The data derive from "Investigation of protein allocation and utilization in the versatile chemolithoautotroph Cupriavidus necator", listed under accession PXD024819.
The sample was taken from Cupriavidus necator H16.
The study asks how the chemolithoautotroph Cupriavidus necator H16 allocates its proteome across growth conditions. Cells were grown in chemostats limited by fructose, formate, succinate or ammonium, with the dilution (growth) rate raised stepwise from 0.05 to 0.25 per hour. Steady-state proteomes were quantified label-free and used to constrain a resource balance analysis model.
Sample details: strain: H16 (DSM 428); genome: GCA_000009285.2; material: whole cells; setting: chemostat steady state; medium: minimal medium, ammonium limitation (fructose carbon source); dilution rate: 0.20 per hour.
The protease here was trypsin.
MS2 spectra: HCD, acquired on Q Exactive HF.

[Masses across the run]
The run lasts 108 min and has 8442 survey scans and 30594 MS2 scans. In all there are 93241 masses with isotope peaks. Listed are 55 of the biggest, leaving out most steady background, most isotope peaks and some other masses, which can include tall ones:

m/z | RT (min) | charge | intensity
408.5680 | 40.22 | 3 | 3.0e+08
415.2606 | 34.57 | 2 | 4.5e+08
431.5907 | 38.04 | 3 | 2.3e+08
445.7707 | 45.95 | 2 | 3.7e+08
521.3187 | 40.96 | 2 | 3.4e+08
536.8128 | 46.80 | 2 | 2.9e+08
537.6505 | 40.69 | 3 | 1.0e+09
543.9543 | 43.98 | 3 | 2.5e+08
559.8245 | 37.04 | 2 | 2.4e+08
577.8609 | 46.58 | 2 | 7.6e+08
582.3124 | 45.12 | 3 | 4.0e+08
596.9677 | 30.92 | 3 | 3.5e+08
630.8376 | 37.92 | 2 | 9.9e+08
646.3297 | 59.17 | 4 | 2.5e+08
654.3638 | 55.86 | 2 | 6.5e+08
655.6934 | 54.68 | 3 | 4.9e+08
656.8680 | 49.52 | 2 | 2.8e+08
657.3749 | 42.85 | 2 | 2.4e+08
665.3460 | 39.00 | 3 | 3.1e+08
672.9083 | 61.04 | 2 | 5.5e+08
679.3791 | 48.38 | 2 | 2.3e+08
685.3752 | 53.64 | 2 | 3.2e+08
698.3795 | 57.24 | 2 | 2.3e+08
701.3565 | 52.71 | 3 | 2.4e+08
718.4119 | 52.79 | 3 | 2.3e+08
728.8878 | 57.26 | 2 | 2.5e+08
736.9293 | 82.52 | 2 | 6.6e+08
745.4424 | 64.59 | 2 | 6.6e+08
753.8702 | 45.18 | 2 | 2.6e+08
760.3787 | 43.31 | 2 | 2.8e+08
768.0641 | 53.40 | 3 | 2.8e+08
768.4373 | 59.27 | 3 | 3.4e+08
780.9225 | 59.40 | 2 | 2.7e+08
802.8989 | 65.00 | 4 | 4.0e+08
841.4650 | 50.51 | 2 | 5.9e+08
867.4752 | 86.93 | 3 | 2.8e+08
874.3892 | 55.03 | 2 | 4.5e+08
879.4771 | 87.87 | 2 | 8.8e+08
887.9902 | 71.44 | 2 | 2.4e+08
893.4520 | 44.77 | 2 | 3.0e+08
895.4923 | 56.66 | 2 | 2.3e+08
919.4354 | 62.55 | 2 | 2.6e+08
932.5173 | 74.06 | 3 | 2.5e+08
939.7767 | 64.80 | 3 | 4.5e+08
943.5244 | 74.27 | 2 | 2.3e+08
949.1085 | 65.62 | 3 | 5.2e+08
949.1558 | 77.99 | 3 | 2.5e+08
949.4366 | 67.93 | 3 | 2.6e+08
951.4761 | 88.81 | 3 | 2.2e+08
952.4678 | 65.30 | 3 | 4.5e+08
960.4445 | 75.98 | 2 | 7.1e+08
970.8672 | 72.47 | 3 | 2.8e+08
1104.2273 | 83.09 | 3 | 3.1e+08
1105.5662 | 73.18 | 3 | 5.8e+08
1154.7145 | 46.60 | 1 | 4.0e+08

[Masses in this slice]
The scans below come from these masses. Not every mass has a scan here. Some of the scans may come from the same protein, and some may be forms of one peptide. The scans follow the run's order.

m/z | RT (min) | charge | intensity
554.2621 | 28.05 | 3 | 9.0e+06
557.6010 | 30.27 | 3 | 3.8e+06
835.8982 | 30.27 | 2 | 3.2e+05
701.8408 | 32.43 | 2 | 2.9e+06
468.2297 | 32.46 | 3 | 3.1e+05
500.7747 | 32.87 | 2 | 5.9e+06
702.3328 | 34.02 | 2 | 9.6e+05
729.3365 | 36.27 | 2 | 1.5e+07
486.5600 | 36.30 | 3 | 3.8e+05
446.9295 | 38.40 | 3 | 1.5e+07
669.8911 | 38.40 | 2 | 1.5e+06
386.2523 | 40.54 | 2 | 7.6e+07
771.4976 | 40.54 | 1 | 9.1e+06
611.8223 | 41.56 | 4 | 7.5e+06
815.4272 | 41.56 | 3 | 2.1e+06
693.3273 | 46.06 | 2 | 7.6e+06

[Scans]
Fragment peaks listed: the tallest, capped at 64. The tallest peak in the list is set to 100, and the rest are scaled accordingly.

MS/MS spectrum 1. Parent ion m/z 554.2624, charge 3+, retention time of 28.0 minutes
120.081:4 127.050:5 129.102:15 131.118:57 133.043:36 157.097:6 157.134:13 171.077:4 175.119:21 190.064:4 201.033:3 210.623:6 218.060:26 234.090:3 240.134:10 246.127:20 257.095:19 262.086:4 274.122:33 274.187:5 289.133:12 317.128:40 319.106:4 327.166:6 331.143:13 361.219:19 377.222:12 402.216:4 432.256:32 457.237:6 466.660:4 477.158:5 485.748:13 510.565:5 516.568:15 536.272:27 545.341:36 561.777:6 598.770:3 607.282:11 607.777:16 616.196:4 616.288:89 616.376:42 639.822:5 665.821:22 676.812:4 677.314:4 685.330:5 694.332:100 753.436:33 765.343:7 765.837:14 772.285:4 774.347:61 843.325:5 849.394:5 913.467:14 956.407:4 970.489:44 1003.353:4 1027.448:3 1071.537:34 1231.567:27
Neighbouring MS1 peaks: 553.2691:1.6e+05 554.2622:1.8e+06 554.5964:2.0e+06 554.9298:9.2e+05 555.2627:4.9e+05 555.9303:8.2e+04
What each peak is: y1 at 175.119 | y2 at 274.187 | y3 at 361.219 | y4 at 432.256 | y5 at 545.341 | y6 at 616.376 | y7 at 753.436 | y7++ at 377.222 | y8 at 913.467 | y8++ at 457.237 | y9 at 970.489 | y9++ at 485.748 | y10 at 1071.537 | y10++ at 536.272 | y11 at 1231.567 | y11++ at 616.288 | y12++ at 665.821 | y13++ at 694.332 | y14++ at 774.347 | y14+++ at 516.568 | b2 at 274.122 | b3 at 331.143 | y11-H2O++ at 607.282 | y11-NH3++ at 607.777 | y13-H2O++ at 685.330 | y14-H2O++ at 765.343 | y14-NH3++ at 765.837 | a2 at 246.127 | internal GV-CO at 129.102 | internal GV at 157.097 | internal C(cam)G-CO at 190.064 | internal C(cam)G at 218.060 | internal C(cam)T-CO at 234.090 | internal C(cam)T at 262.086 | internal C(cam)GV at 317.128 | internal C(cam)TG at 319.106 | internal C(cam)GVC(cam) at 477.158 | immonium C(cam) at 133.043
Likeliest peptide: IC(cam)GVC(cam)TGC(cam)HALASVR (99%)
Source protein: Uptake hydrogenase large subunit (hoxG, P31891)

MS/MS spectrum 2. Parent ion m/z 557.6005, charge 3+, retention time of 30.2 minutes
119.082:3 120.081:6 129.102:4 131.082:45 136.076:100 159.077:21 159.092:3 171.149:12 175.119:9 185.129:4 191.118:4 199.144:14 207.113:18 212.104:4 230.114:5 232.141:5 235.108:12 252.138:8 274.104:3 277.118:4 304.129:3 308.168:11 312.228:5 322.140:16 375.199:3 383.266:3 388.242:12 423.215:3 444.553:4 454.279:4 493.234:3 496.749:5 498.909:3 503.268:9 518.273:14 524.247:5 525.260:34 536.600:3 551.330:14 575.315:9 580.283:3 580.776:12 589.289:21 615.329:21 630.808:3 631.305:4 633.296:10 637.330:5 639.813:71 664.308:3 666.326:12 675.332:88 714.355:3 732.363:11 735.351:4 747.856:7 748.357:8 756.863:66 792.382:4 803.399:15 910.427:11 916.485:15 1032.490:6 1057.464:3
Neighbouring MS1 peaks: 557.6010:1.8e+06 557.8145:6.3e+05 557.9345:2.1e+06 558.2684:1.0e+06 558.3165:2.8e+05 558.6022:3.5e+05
What each peak is: y1 at 175.119 | y2 at 232.141 | y3 at 388.242 | y4 at 503.268 | y4++ at 252.138 | y7++ at 423.215 | y8++ at 496.749 | y9++ at 525.260 | y10++ at 589.289 | y11++ at 639.813 | y12++ at 675.332 | y13++ at 756.863 | y14++ at 792.382 | b2 at 159.077 | b3 at 322.140 | y6-NH3 at 714.355 | y9-NH3 at 1032.490 | y10-H2O++ at 580.283 | y10-NH3++ at 580.776 | y11-H2O++ at 630.808 | y11-NH3++ at 631.305 | y12-H2O++ at 666.326 | y13-H2O++ at 747.856 | y13-NH3++ at 748.357 | b3-H2O at 304.129 | a2 at 131.082 | internal AY-CO at 207.113 | internal TQ-H2O at 212.104 | internal TQ at 230.114 | internal AY at 235.108 | immonium F at 120.081 | immonium Y at 136.076
Likeliest peptide: SAYATQGFNLDDRGR (99%)
Source protein: Uptake hydrogenase large subunit (hoxG, P31891)
Probable co-eluting peptide: VVIAVDTGNAR, 2+, precursor 557.81. Ions: b2 at 199.144 | b3 at 312.228 | b4 at 383.266 | y6 at 633.296 | y7 at 732.363 | y8 at 803.399 | y9 at 916.485

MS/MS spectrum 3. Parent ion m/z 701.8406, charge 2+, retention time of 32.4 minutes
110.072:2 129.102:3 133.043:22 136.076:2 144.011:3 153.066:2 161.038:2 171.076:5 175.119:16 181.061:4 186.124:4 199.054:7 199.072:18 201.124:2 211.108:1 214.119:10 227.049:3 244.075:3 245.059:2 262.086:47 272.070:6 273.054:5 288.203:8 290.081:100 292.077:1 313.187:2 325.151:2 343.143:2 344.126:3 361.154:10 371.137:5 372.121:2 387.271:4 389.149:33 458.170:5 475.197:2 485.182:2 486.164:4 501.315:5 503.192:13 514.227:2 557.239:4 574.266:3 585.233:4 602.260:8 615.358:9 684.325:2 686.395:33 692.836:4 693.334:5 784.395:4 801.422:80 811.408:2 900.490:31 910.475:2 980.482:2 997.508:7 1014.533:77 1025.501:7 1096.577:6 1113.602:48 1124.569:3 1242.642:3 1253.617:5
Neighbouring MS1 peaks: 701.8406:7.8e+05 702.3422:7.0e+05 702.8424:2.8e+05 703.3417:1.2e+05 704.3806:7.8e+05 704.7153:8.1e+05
What each peak is: y1 at 175.119 | y2 at 288.203 | y3 at 387.271 | y4 at 501.315 | y5 at 615.358 | y6 at 686.395 | y7 at 801.422 | y8 at 900.490 | y9 at 1014.533 | y10 at 1113.602 | y11 at 1242.642 | b2 at 290.081 | b3 at 389.149 | b4 at 503.192 | b5 at 602.260 | y7-NH3 at 784.395 | y9-NH3 at 997.508 | y10-NH3 at 1096.577 | b2-H2O at 272.070 | b3-H2O at 371.137 | b4-H2O at 485.182 | b4-NH3 at 486.164 | b5-NH3 at 585.233 | a1 at 133.043 | a2 at 262.086 | a3 at 361.154 | a4 at 475.197 | a5 at 574.266 | parent-H2O++ at 692.836 | parent-NH3++ at 693.334 | internal VN-CO at 186.124 | internal VN at 214.119 | internal VNV at 313.187
Likeliest peptide: C(cam)EVNVDANNVIR (99%)
Source protein: Uptake hydrogenase large subunit (hoxG, P31891)

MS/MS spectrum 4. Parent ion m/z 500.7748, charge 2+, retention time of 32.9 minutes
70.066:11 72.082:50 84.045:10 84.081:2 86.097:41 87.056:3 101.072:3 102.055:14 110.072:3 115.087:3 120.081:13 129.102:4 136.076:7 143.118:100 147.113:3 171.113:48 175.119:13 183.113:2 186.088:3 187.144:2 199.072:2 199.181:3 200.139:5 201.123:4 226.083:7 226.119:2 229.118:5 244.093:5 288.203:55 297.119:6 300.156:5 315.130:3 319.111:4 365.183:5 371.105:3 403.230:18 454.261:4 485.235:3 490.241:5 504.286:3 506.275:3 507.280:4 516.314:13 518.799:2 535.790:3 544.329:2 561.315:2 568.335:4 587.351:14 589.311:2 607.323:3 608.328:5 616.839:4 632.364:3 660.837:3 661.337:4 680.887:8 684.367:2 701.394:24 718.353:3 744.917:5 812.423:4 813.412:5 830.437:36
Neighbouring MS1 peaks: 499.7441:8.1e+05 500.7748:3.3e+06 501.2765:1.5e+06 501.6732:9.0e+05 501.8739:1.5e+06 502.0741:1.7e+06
What each peak is: y1 at 175.119 | y2 at 288.203 | y3 at 403.230 | y4 at 516.314 | y5 at 587.351 | y6 at 701.394 | y7 at 830.437 | b2 at 171.113 | b3 at 300.156 | b5 at 485.235 | y6-NH3 at 684.367 | y7-H2O at 812.423 | y7-NH3 at 813.412 | a2 at 143.118 | internal NA at 186.088 | internal VE-CO at 201.123 | internal EN-H2O at 226.083 | internal VE at 229.118 | internal EN at 244.093 | internal ENA-H2O at 297.119 | internal ENA at 315.130 | immonium V at 72.082 | immonium E-H2O at 84.045 | immonium L/I at 86.097 | immonium N at 87.056 | immonium E at 102.055
Likeliest peptide: AVENALDIR (99%)
Source protein: Uptake hydrogenase large subunit (hoxG, P31891)

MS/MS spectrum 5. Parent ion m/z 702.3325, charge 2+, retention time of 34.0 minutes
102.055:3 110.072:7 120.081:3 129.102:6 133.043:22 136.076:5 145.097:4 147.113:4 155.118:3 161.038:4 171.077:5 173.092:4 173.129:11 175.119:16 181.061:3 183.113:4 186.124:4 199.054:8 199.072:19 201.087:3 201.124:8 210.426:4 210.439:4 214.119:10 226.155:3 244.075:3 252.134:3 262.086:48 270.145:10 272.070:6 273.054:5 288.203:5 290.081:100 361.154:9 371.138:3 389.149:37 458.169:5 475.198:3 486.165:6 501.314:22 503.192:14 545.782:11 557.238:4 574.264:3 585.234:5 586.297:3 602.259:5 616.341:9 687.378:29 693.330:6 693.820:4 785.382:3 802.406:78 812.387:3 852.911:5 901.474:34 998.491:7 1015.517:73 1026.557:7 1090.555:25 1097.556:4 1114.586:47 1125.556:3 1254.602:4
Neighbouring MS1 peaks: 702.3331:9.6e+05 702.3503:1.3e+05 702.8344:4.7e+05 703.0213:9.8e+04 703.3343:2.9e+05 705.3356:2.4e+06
Against scan 3, the neutral mass is about 0.98 Da heavier. Recurring here: that scan's b2, b3, b4, b5, y1, y2 and y4. Shifted by that mass: that scan's y5 to 616.341, y6 to 687.378, y7 to 802.406, y8 to 901.474, y9 to 1015.517.
What each peak is: y1 at 175.119 | y2 at 288.203 | y4 at 501.314 | y5 at 616.341 | y6 at 687.378 | y7 at 802.406 | y8 at 901.474 | y9 at 1015.517 | y10 at 1114.586 | b2 at 290.081 | b3 at 389.149 | b4 at 503.192 | b5 at 602.259 | y7-NH3 at 785.382 | y9-NH3 at 998.491 | y10-NH3 at 1097.556 | b2-H2O at 272.070 | b3-H2O at 371.138 | b4-NH3 at 486.165 | b5-NH3 at 585.234 | a1 at 133.043 | a2 at 262.086 | a3 at 361.154 | a4 at 475.198 | a5 at 574.264 | parent-H2O++ at 693.330 | parent-NH3++ at 693.820 | internal VN-CO at 186.124 | internal VN at 214.119 | immonium E at 102.055
Likeliest peptide: C(cam)EVNVDAN(deam)NVIR (98%)
Source protein: Uptake hydrogenase large subunit (hoxG, P31891)

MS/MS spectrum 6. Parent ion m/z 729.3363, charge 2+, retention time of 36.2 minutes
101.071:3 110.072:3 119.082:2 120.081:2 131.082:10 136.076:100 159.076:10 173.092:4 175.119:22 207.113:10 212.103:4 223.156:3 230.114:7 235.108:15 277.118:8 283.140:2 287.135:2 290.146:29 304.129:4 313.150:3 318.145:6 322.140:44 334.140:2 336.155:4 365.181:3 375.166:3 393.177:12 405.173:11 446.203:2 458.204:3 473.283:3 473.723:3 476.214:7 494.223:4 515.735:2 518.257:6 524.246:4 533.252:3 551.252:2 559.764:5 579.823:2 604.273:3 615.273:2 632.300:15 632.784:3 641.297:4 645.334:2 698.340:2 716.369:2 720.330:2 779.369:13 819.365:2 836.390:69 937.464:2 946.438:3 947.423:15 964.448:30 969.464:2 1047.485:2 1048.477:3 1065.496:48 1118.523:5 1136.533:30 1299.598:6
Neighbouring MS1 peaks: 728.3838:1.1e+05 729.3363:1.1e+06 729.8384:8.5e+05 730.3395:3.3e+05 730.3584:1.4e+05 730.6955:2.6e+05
Compared with scan 2, this peptide measures about 213.12 Da lighter. The peaks in common include scan 2's b2, b3 and y1. Shifted by that mass, divided by the ion's charge: that scan's y4 to 290.146 (y2 here), y11++ to 533.252 (y9++ here).
What each peak is: y1 at 175.119 | y2 at 290.146 | y3 at 405.173 | y4 at 518.257 | y5 at 632.300 | y6 at 779.369 | y7 at 836.390 | y8 at 964.448 | y9 at 1065.496 | y9++ at 533.252 | y10 at 1136.533 | y11 at 1299.598 | b2 at 159.076 | b3 at 322.140 | b4 at 393.177 | b5 at 494.223 | y5-NH3 at 615.273 | y7-NH3 at 819.365 | y8-H2O at 946.438 | y8-NH3 at 947.423 | y8-H2O++ at 473.723 | y9-H2O at 1047.485 | y9-NH3 at 1048.477 | y9-H2O++ at 524.246 | y10-H2O at 1118.523 | y10-H2O++ at 559.764 | y11-H2O++ at 641.297 | b3-H2O at 304.129 | b4-H2O at 375.166 | b5-H2O at 476.214 | b6-H2O at 604.273 | a2 at 131.082 | a4 at 365.181 | parent-H2O++ at 720.330 | internal AT at 173.092 | internal AY-CO at 207.113 | internal TQ-H2O at 212.103 | internal TQ at 230.114 | internal AY at 235.108 | internal TQG at 287.135 | internal YAT-H2O at 318.145 | internal YAT at 336.155 | immonium Q at 101.071 | immonium F at 120.081 | immonium Y at 136.076
Likeliest peptide: SAYATQGFNLDDR (99%)
Source protein: Uptake hydrogenase large subunit (hoxG, P31891)

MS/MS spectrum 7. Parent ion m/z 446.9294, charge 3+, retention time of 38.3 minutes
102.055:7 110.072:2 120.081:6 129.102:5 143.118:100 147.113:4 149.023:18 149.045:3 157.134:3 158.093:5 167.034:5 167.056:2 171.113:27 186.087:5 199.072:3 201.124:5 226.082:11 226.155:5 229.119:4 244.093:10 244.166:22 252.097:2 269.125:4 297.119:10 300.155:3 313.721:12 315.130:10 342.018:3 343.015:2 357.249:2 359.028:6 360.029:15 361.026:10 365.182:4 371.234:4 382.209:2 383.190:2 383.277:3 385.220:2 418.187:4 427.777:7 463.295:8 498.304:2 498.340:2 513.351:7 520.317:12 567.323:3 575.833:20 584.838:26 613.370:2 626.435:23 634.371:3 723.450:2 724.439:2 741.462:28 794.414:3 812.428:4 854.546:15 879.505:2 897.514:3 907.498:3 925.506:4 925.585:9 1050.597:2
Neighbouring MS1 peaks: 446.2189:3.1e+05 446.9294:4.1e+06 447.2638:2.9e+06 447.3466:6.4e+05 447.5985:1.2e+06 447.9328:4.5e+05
Relative to scan 4, this peptide measures about 338.23 Da heavier. Recurring here: scan 4's b2 and b3. Moved by the same mass: that scan's y1 to 513.351 (y4 here), y2 to 626.435 (y5 here), y3 to 741.462 (y6 here), y4 to 854.546 (y7 here), y5 to 925.585 (y8 here).
What each peak is: y1 at 147.113 | y2 at 244.166 | y3 at 357.249 | y4 at 513.351 | y5 at 626.435 | y5++ at 313.721 | y6 at 741.462 | y6++ at 371.234 | y7 at 854.546 | y7++ at 427.777 | y8 at 925.585 | y8++ at 463.295 | y9++ at 520.317 | y10++ at 584.838 | y11++ at 634.371 | b2 at 171.113 | b3 at 300.155 | y1-H2O at 129.102 | y2-H2O at 226.155 | y6-H2O at 723.450 | y6-NH3 at 724.439 | y10-H2O++ at 575.833 | a2 at 143.118 | internal NA-CO at 158.093 | internal NA at 186.087 | internal VE-CO at 201.124 | internal EN-H2O at 226.082 | internal VE at 229.119 | internal EN at 244.093 | internal ENA-H2O at 297.119 | internal ENA at 315.130 | internal IRI at 383.277 | internal DIR at 385.220 | internal LDIR at 498.304 | immonium E at 102.055
Likeliest peptide: AVENALDIRIPK (99%)
Source protein: Uptake hydrogenase large subunit (hoxG, P31891)

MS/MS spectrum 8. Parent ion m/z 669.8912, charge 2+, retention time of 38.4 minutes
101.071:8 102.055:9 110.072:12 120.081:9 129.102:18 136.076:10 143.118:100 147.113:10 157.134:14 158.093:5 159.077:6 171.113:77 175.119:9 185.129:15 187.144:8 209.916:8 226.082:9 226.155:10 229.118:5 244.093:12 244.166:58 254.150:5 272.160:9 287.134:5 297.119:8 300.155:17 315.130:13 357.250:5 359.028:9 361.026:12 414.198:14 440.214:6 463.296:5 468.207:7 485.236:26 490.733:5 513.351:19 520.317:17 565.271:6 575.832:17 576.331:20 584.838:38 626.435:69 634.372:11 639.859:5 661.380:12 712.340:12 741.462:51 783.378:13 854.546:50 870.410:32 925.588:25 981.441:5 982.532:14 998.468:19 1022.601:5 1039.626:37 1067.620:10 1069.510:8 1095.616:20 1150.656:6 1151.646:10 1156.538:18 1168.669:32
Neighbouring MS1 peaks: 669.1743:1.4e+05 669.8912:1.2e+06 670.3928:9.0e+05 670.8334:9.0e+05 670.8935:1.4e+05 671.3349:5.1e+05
Same neutral mass as scan 7, in a different charge state and at about the same time. Recurring here: scan 7's y5, y6, y7, y8, y8++, y9++, y10++ and y11++.
What each peak is: y1 at 147.113 | y2 at 244.166 | y3 at 357.250 | y4 at 513.351 | y5 at 626.435 | y6 at 741.462 | y7 at 854.546 | y8 at 925.588 | y8++ at 463.296 | y9 at 1039.626 | y9++ at 520.317 | y10 at 1168.669 | y10++ at 584.838 | y11++ at 634.372 | b2 at 171.113 | b3 at 300.155 | b4 at 414.198 | b5 at 485.236 | b9 at 982.532 | b10 at 1095.616 | y1-H2O at 129.102 | y2-H2O at 226.155 | y9-NH3 at 1022.601 | y10-H2O at 1150.656 | y10-NH3 at 1151.646 | y10-H2O++ at 575.832 | y10-NH3++ at 576.331 | b5-NH3 at 468.207 | a2 at 143.118 | a3 at 272.160 | a10 at 1067.620 | parent-NH3++ at 661.380 | internal EN-H2O at 226.082 | internal VE at 229.118 | internal EN at 244.093 | internal ENA-H2O at 297.119 | internal ENA at 315.130 | immonium E at 102.055
Likeliest peptide: AVENALDIRIPK (99%)
Source protein: Uptake hydrogenase large subunit (hoxG, P31891)
Probable co-eluting peptide: LASAQSAFNFER, 2+, precursor 670.83. Ions: y1 at 175.119 | b2 at 185.129 | y4 at 565.271 | y5 at 712.340 | y6 at 783.378 | y7 at 870.410 | y8 at 998.468 | y9 at 1069.510 | y10 at 1156.538

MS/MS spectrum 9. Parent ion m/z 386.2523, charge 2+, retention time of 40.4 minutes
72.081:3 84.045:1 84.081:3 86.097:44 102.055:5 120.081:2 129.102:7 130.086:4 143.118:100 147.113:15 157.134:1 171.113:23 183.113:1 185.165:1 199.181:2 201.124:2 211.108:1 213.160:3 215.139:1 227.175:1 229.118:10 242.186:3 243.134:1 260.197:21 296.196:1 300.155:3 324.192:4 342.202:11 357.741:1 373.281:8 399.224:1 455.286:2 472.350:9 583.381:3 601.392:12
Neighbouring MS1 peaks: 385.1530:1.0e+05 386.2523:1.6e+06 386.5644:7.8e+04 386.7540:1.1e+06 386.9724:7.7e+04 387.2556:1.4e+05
What each peak is: y1 at 147.113 | y2 at 260.197 | y3 at 373.281 | y4 at 472.350 | y5 at 601.392 | y6++ at 357.741 | b2 at 171.113 | b3 at 300.155 | b4 at 399.224 | y1-H2O at 129.102 | y1-NH3 at 130.086 | y2-H2O at 242.186 | y5-H2O at 583.381 | a2 at 143.118 | internal VI-CO at 185.165 | internal IL-CO at 199.181 | internal EV-CO at 201.124 | internal EV-H2O at 211.108 | internal VI at 213.160 | internal LE-CO at 215.139 | internal IL at 227.175 | internal EV at 229.118 | internal LE at 243.134 | internal LEV-H2O at 324.192 | internal LEV at 342.202 | internal LEVI at 455.286 | immonium V at 72.081 | immonium E-H2O at 84.045 | immonium K-NH3 at 84.081 | immonium L/I at 86.097 | immonium E at 102.055
Likeliest peptide: GLEVILK (99%)
Source protein: Uptake hydrogenase large subunit (hoxG, P31891)

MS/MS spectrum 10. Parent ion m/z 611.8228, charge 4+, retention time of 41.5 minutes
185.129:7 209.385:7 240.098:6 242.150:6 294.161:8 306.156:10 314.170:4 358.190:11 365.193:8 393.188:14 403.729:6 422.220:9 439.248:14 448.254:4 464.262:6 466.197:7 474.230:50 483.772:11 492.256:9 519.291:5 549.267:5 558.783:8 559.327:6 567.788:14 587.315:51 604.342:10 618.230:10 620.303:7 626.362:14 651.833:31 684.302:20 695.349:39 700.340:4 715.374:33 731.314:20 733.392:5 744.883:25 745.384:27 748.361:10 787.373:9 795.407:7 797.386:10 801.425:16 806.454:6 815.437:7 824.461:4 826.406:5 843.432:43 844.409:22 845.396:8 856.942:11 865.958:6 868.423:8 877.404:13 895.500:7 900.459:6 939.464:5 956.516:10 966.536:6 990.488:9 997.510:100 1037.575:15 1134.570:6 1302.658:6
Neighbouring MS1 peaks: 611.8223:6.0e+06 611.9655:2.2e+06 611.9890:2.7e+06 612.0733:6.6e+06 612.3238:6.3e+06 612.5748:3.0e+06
What each peak is: y6 at 700.340 | y7 at 787.373 | y8 at 900.459 | y9 at 997.510 | y10 at 1134.570 | y10++ at 567.788 | y12 at 1302.658 | y12++ at 651.833 | y13++ at 695.349 | y14++ at 744.883 | y15++ at 801.425 | b4 at 474.230 | b5 at 587.315 | b5++ at 294.161 | b6 at 715.374 | b6++ at 358.190 | b7 at 843.432 | b7++ at 422.220 | b8 at 956.516 | y10-H2O++ at 558.783 | y16-NH3++ at 856.942 | b7-NH3 at 826.406 | b9-H2O at 1037.575 | b9-H2O++ at 519.291 | a7 at 815.437 | internal LQ at 242.150 | internal PAH at 306.156 | internal SPAH at 393.188 | y14++ M+1 at 745.384
Likeliest peptide: RTSELQQLVSPAHPLSSAGYFR (99%)
Source protein: Uptake hydrogenase large subunit (hoxG, P31891)
Probable co-eluting peptide: RIINEPTAAALAFGM(ox)DK, 3+, precursor 611.99. Ions: y4 at 466.197 | b5 at 626.362 | y6 at 684.302 | y7 at 797.386 | b7 at 824.461 | y8 at 868.423 | b8 at 895.500 | y9 at 939.464 | b9 at 966.536

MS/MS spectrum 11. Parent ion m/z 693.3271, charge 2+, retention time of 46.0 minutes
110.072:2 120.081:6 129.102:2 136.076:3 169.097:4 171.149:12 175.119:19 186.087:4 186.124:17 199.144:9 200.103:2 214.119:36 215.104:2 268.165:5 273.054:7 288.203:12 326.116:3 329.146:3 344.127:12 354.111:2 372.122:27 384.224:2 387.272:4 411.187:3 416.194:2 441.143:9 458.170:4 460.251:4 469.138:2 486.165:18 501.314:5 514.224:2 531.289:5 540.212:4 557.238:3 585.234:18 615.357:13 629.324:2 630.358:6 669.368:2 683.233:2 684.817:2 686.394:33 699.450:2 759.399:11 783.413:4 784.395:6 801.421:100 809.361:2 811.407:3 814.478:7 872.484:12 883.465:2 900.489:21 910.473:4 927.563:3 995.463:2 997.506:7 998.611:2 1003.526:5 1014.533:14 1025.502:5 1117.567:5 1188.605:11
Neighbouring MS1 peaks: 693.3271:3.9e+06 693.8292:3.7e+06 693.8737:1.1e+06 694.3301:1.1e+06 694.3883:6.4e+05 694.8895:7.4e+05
Against scan 3, this peptide measures about 17.03 Da lighter. Shared peaks include scan 3's y2, y3, y4, y5, y6, y7, y8 and y9. Moved by the same mass: scan 3's b2 to 273.054, b3 to 372.122, b4 to 486.165, b5 to 585.234.
What each peak is: y1 at 175.119 | y2 at 288.203 | y3 at 387.272 | y4 at 501.314 | y5 at 615.357 | y6 at 686.394 | y7 at 801.421 | y8 at 900.489 | y9 at 1014.533 | b2 at 273.054 | b3 at 372.122 | b4 at 486.165 | b5 at 585.234 | y6-NH3 at 669.368 | y7-H2O at 783.413 | y7-NH3 at 784.395 | y8-NH3 at 883.465 | y9-NH3 at 997.506 | b3-H2O at 354.111 | b4-NH3 at 469.138 | b6-NH3 at 683.233 | a3 at 344.127 | a4 at 458.170 | a5 at 557.238 | parent-NH3++ at 684.817 | internal AN at 186.087 | internal VN-CO at 186.124 | internal VN at 214.119 | internal VD at 215.104 | internal NVD at 329.146
Likeliest peptide: C(pyrocam)EVNVDANNVIR (75%)
Source protein: Uptake hydrogenase large subunit (hoxG, P31891), if the peptide is right

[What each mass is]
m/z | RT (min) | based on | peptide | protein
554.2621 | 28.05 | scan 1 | IC(cam)GVC(cam)TGC(cam)HALASVR | hoxG
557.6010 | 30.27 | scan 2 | SAYATQGFNLDDRGR | hoxG
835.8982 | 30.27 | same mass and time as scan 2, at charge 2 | SAYATQGFNLDDRGR | hoxG
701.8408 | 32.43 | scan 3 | C(cam)EVNVDANNVIR | hoxG
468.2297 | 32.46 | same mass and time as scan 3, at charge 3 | C(cam)EVNVDANNVIR | hoxG
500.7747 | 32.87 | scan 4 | AVENALDIR | hoxG
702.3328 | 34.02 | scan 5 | C(cam)EVNVDAN(deam)NVIR | hoxG
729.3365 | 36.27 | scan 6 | SAYATQGFNLDDR | hoxG
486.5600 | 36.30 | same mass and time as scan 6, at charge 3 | SAYATQGFNLDDR | hoxG
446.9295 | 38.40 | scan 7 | AVENALDIRIPK | hoxG
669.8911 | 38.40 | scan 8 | AVENALDIRIPK | hoxG
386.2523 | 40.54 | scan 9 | GLEVILK | hoxG
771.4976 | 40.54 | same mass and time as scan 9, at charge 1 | GLEVILK | hoxG
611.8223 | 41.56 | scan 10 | RTSELQQLVSPAHPLSSAGYFR | hoxG
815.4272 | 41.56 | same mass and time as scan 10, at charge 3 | RTSELQQLVSPAHPLSSAGYFR | hoxG
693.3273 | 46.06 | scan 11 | C(pyrocam)EVNVDANNVIR (uncertain) | hoxG, if the peptide is right

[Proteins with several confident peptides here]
- Scans 1, 2, 3, 4, 5, 6, 7, 8, 9 and 10: 8 peptides of Uptake hydrogenase large subunit (hoxG, P31891). These scans cover residues 2-16, 32-43, 54-60, 74-100 and 143-164 of its 618 residues. Scan 11 may belong here too.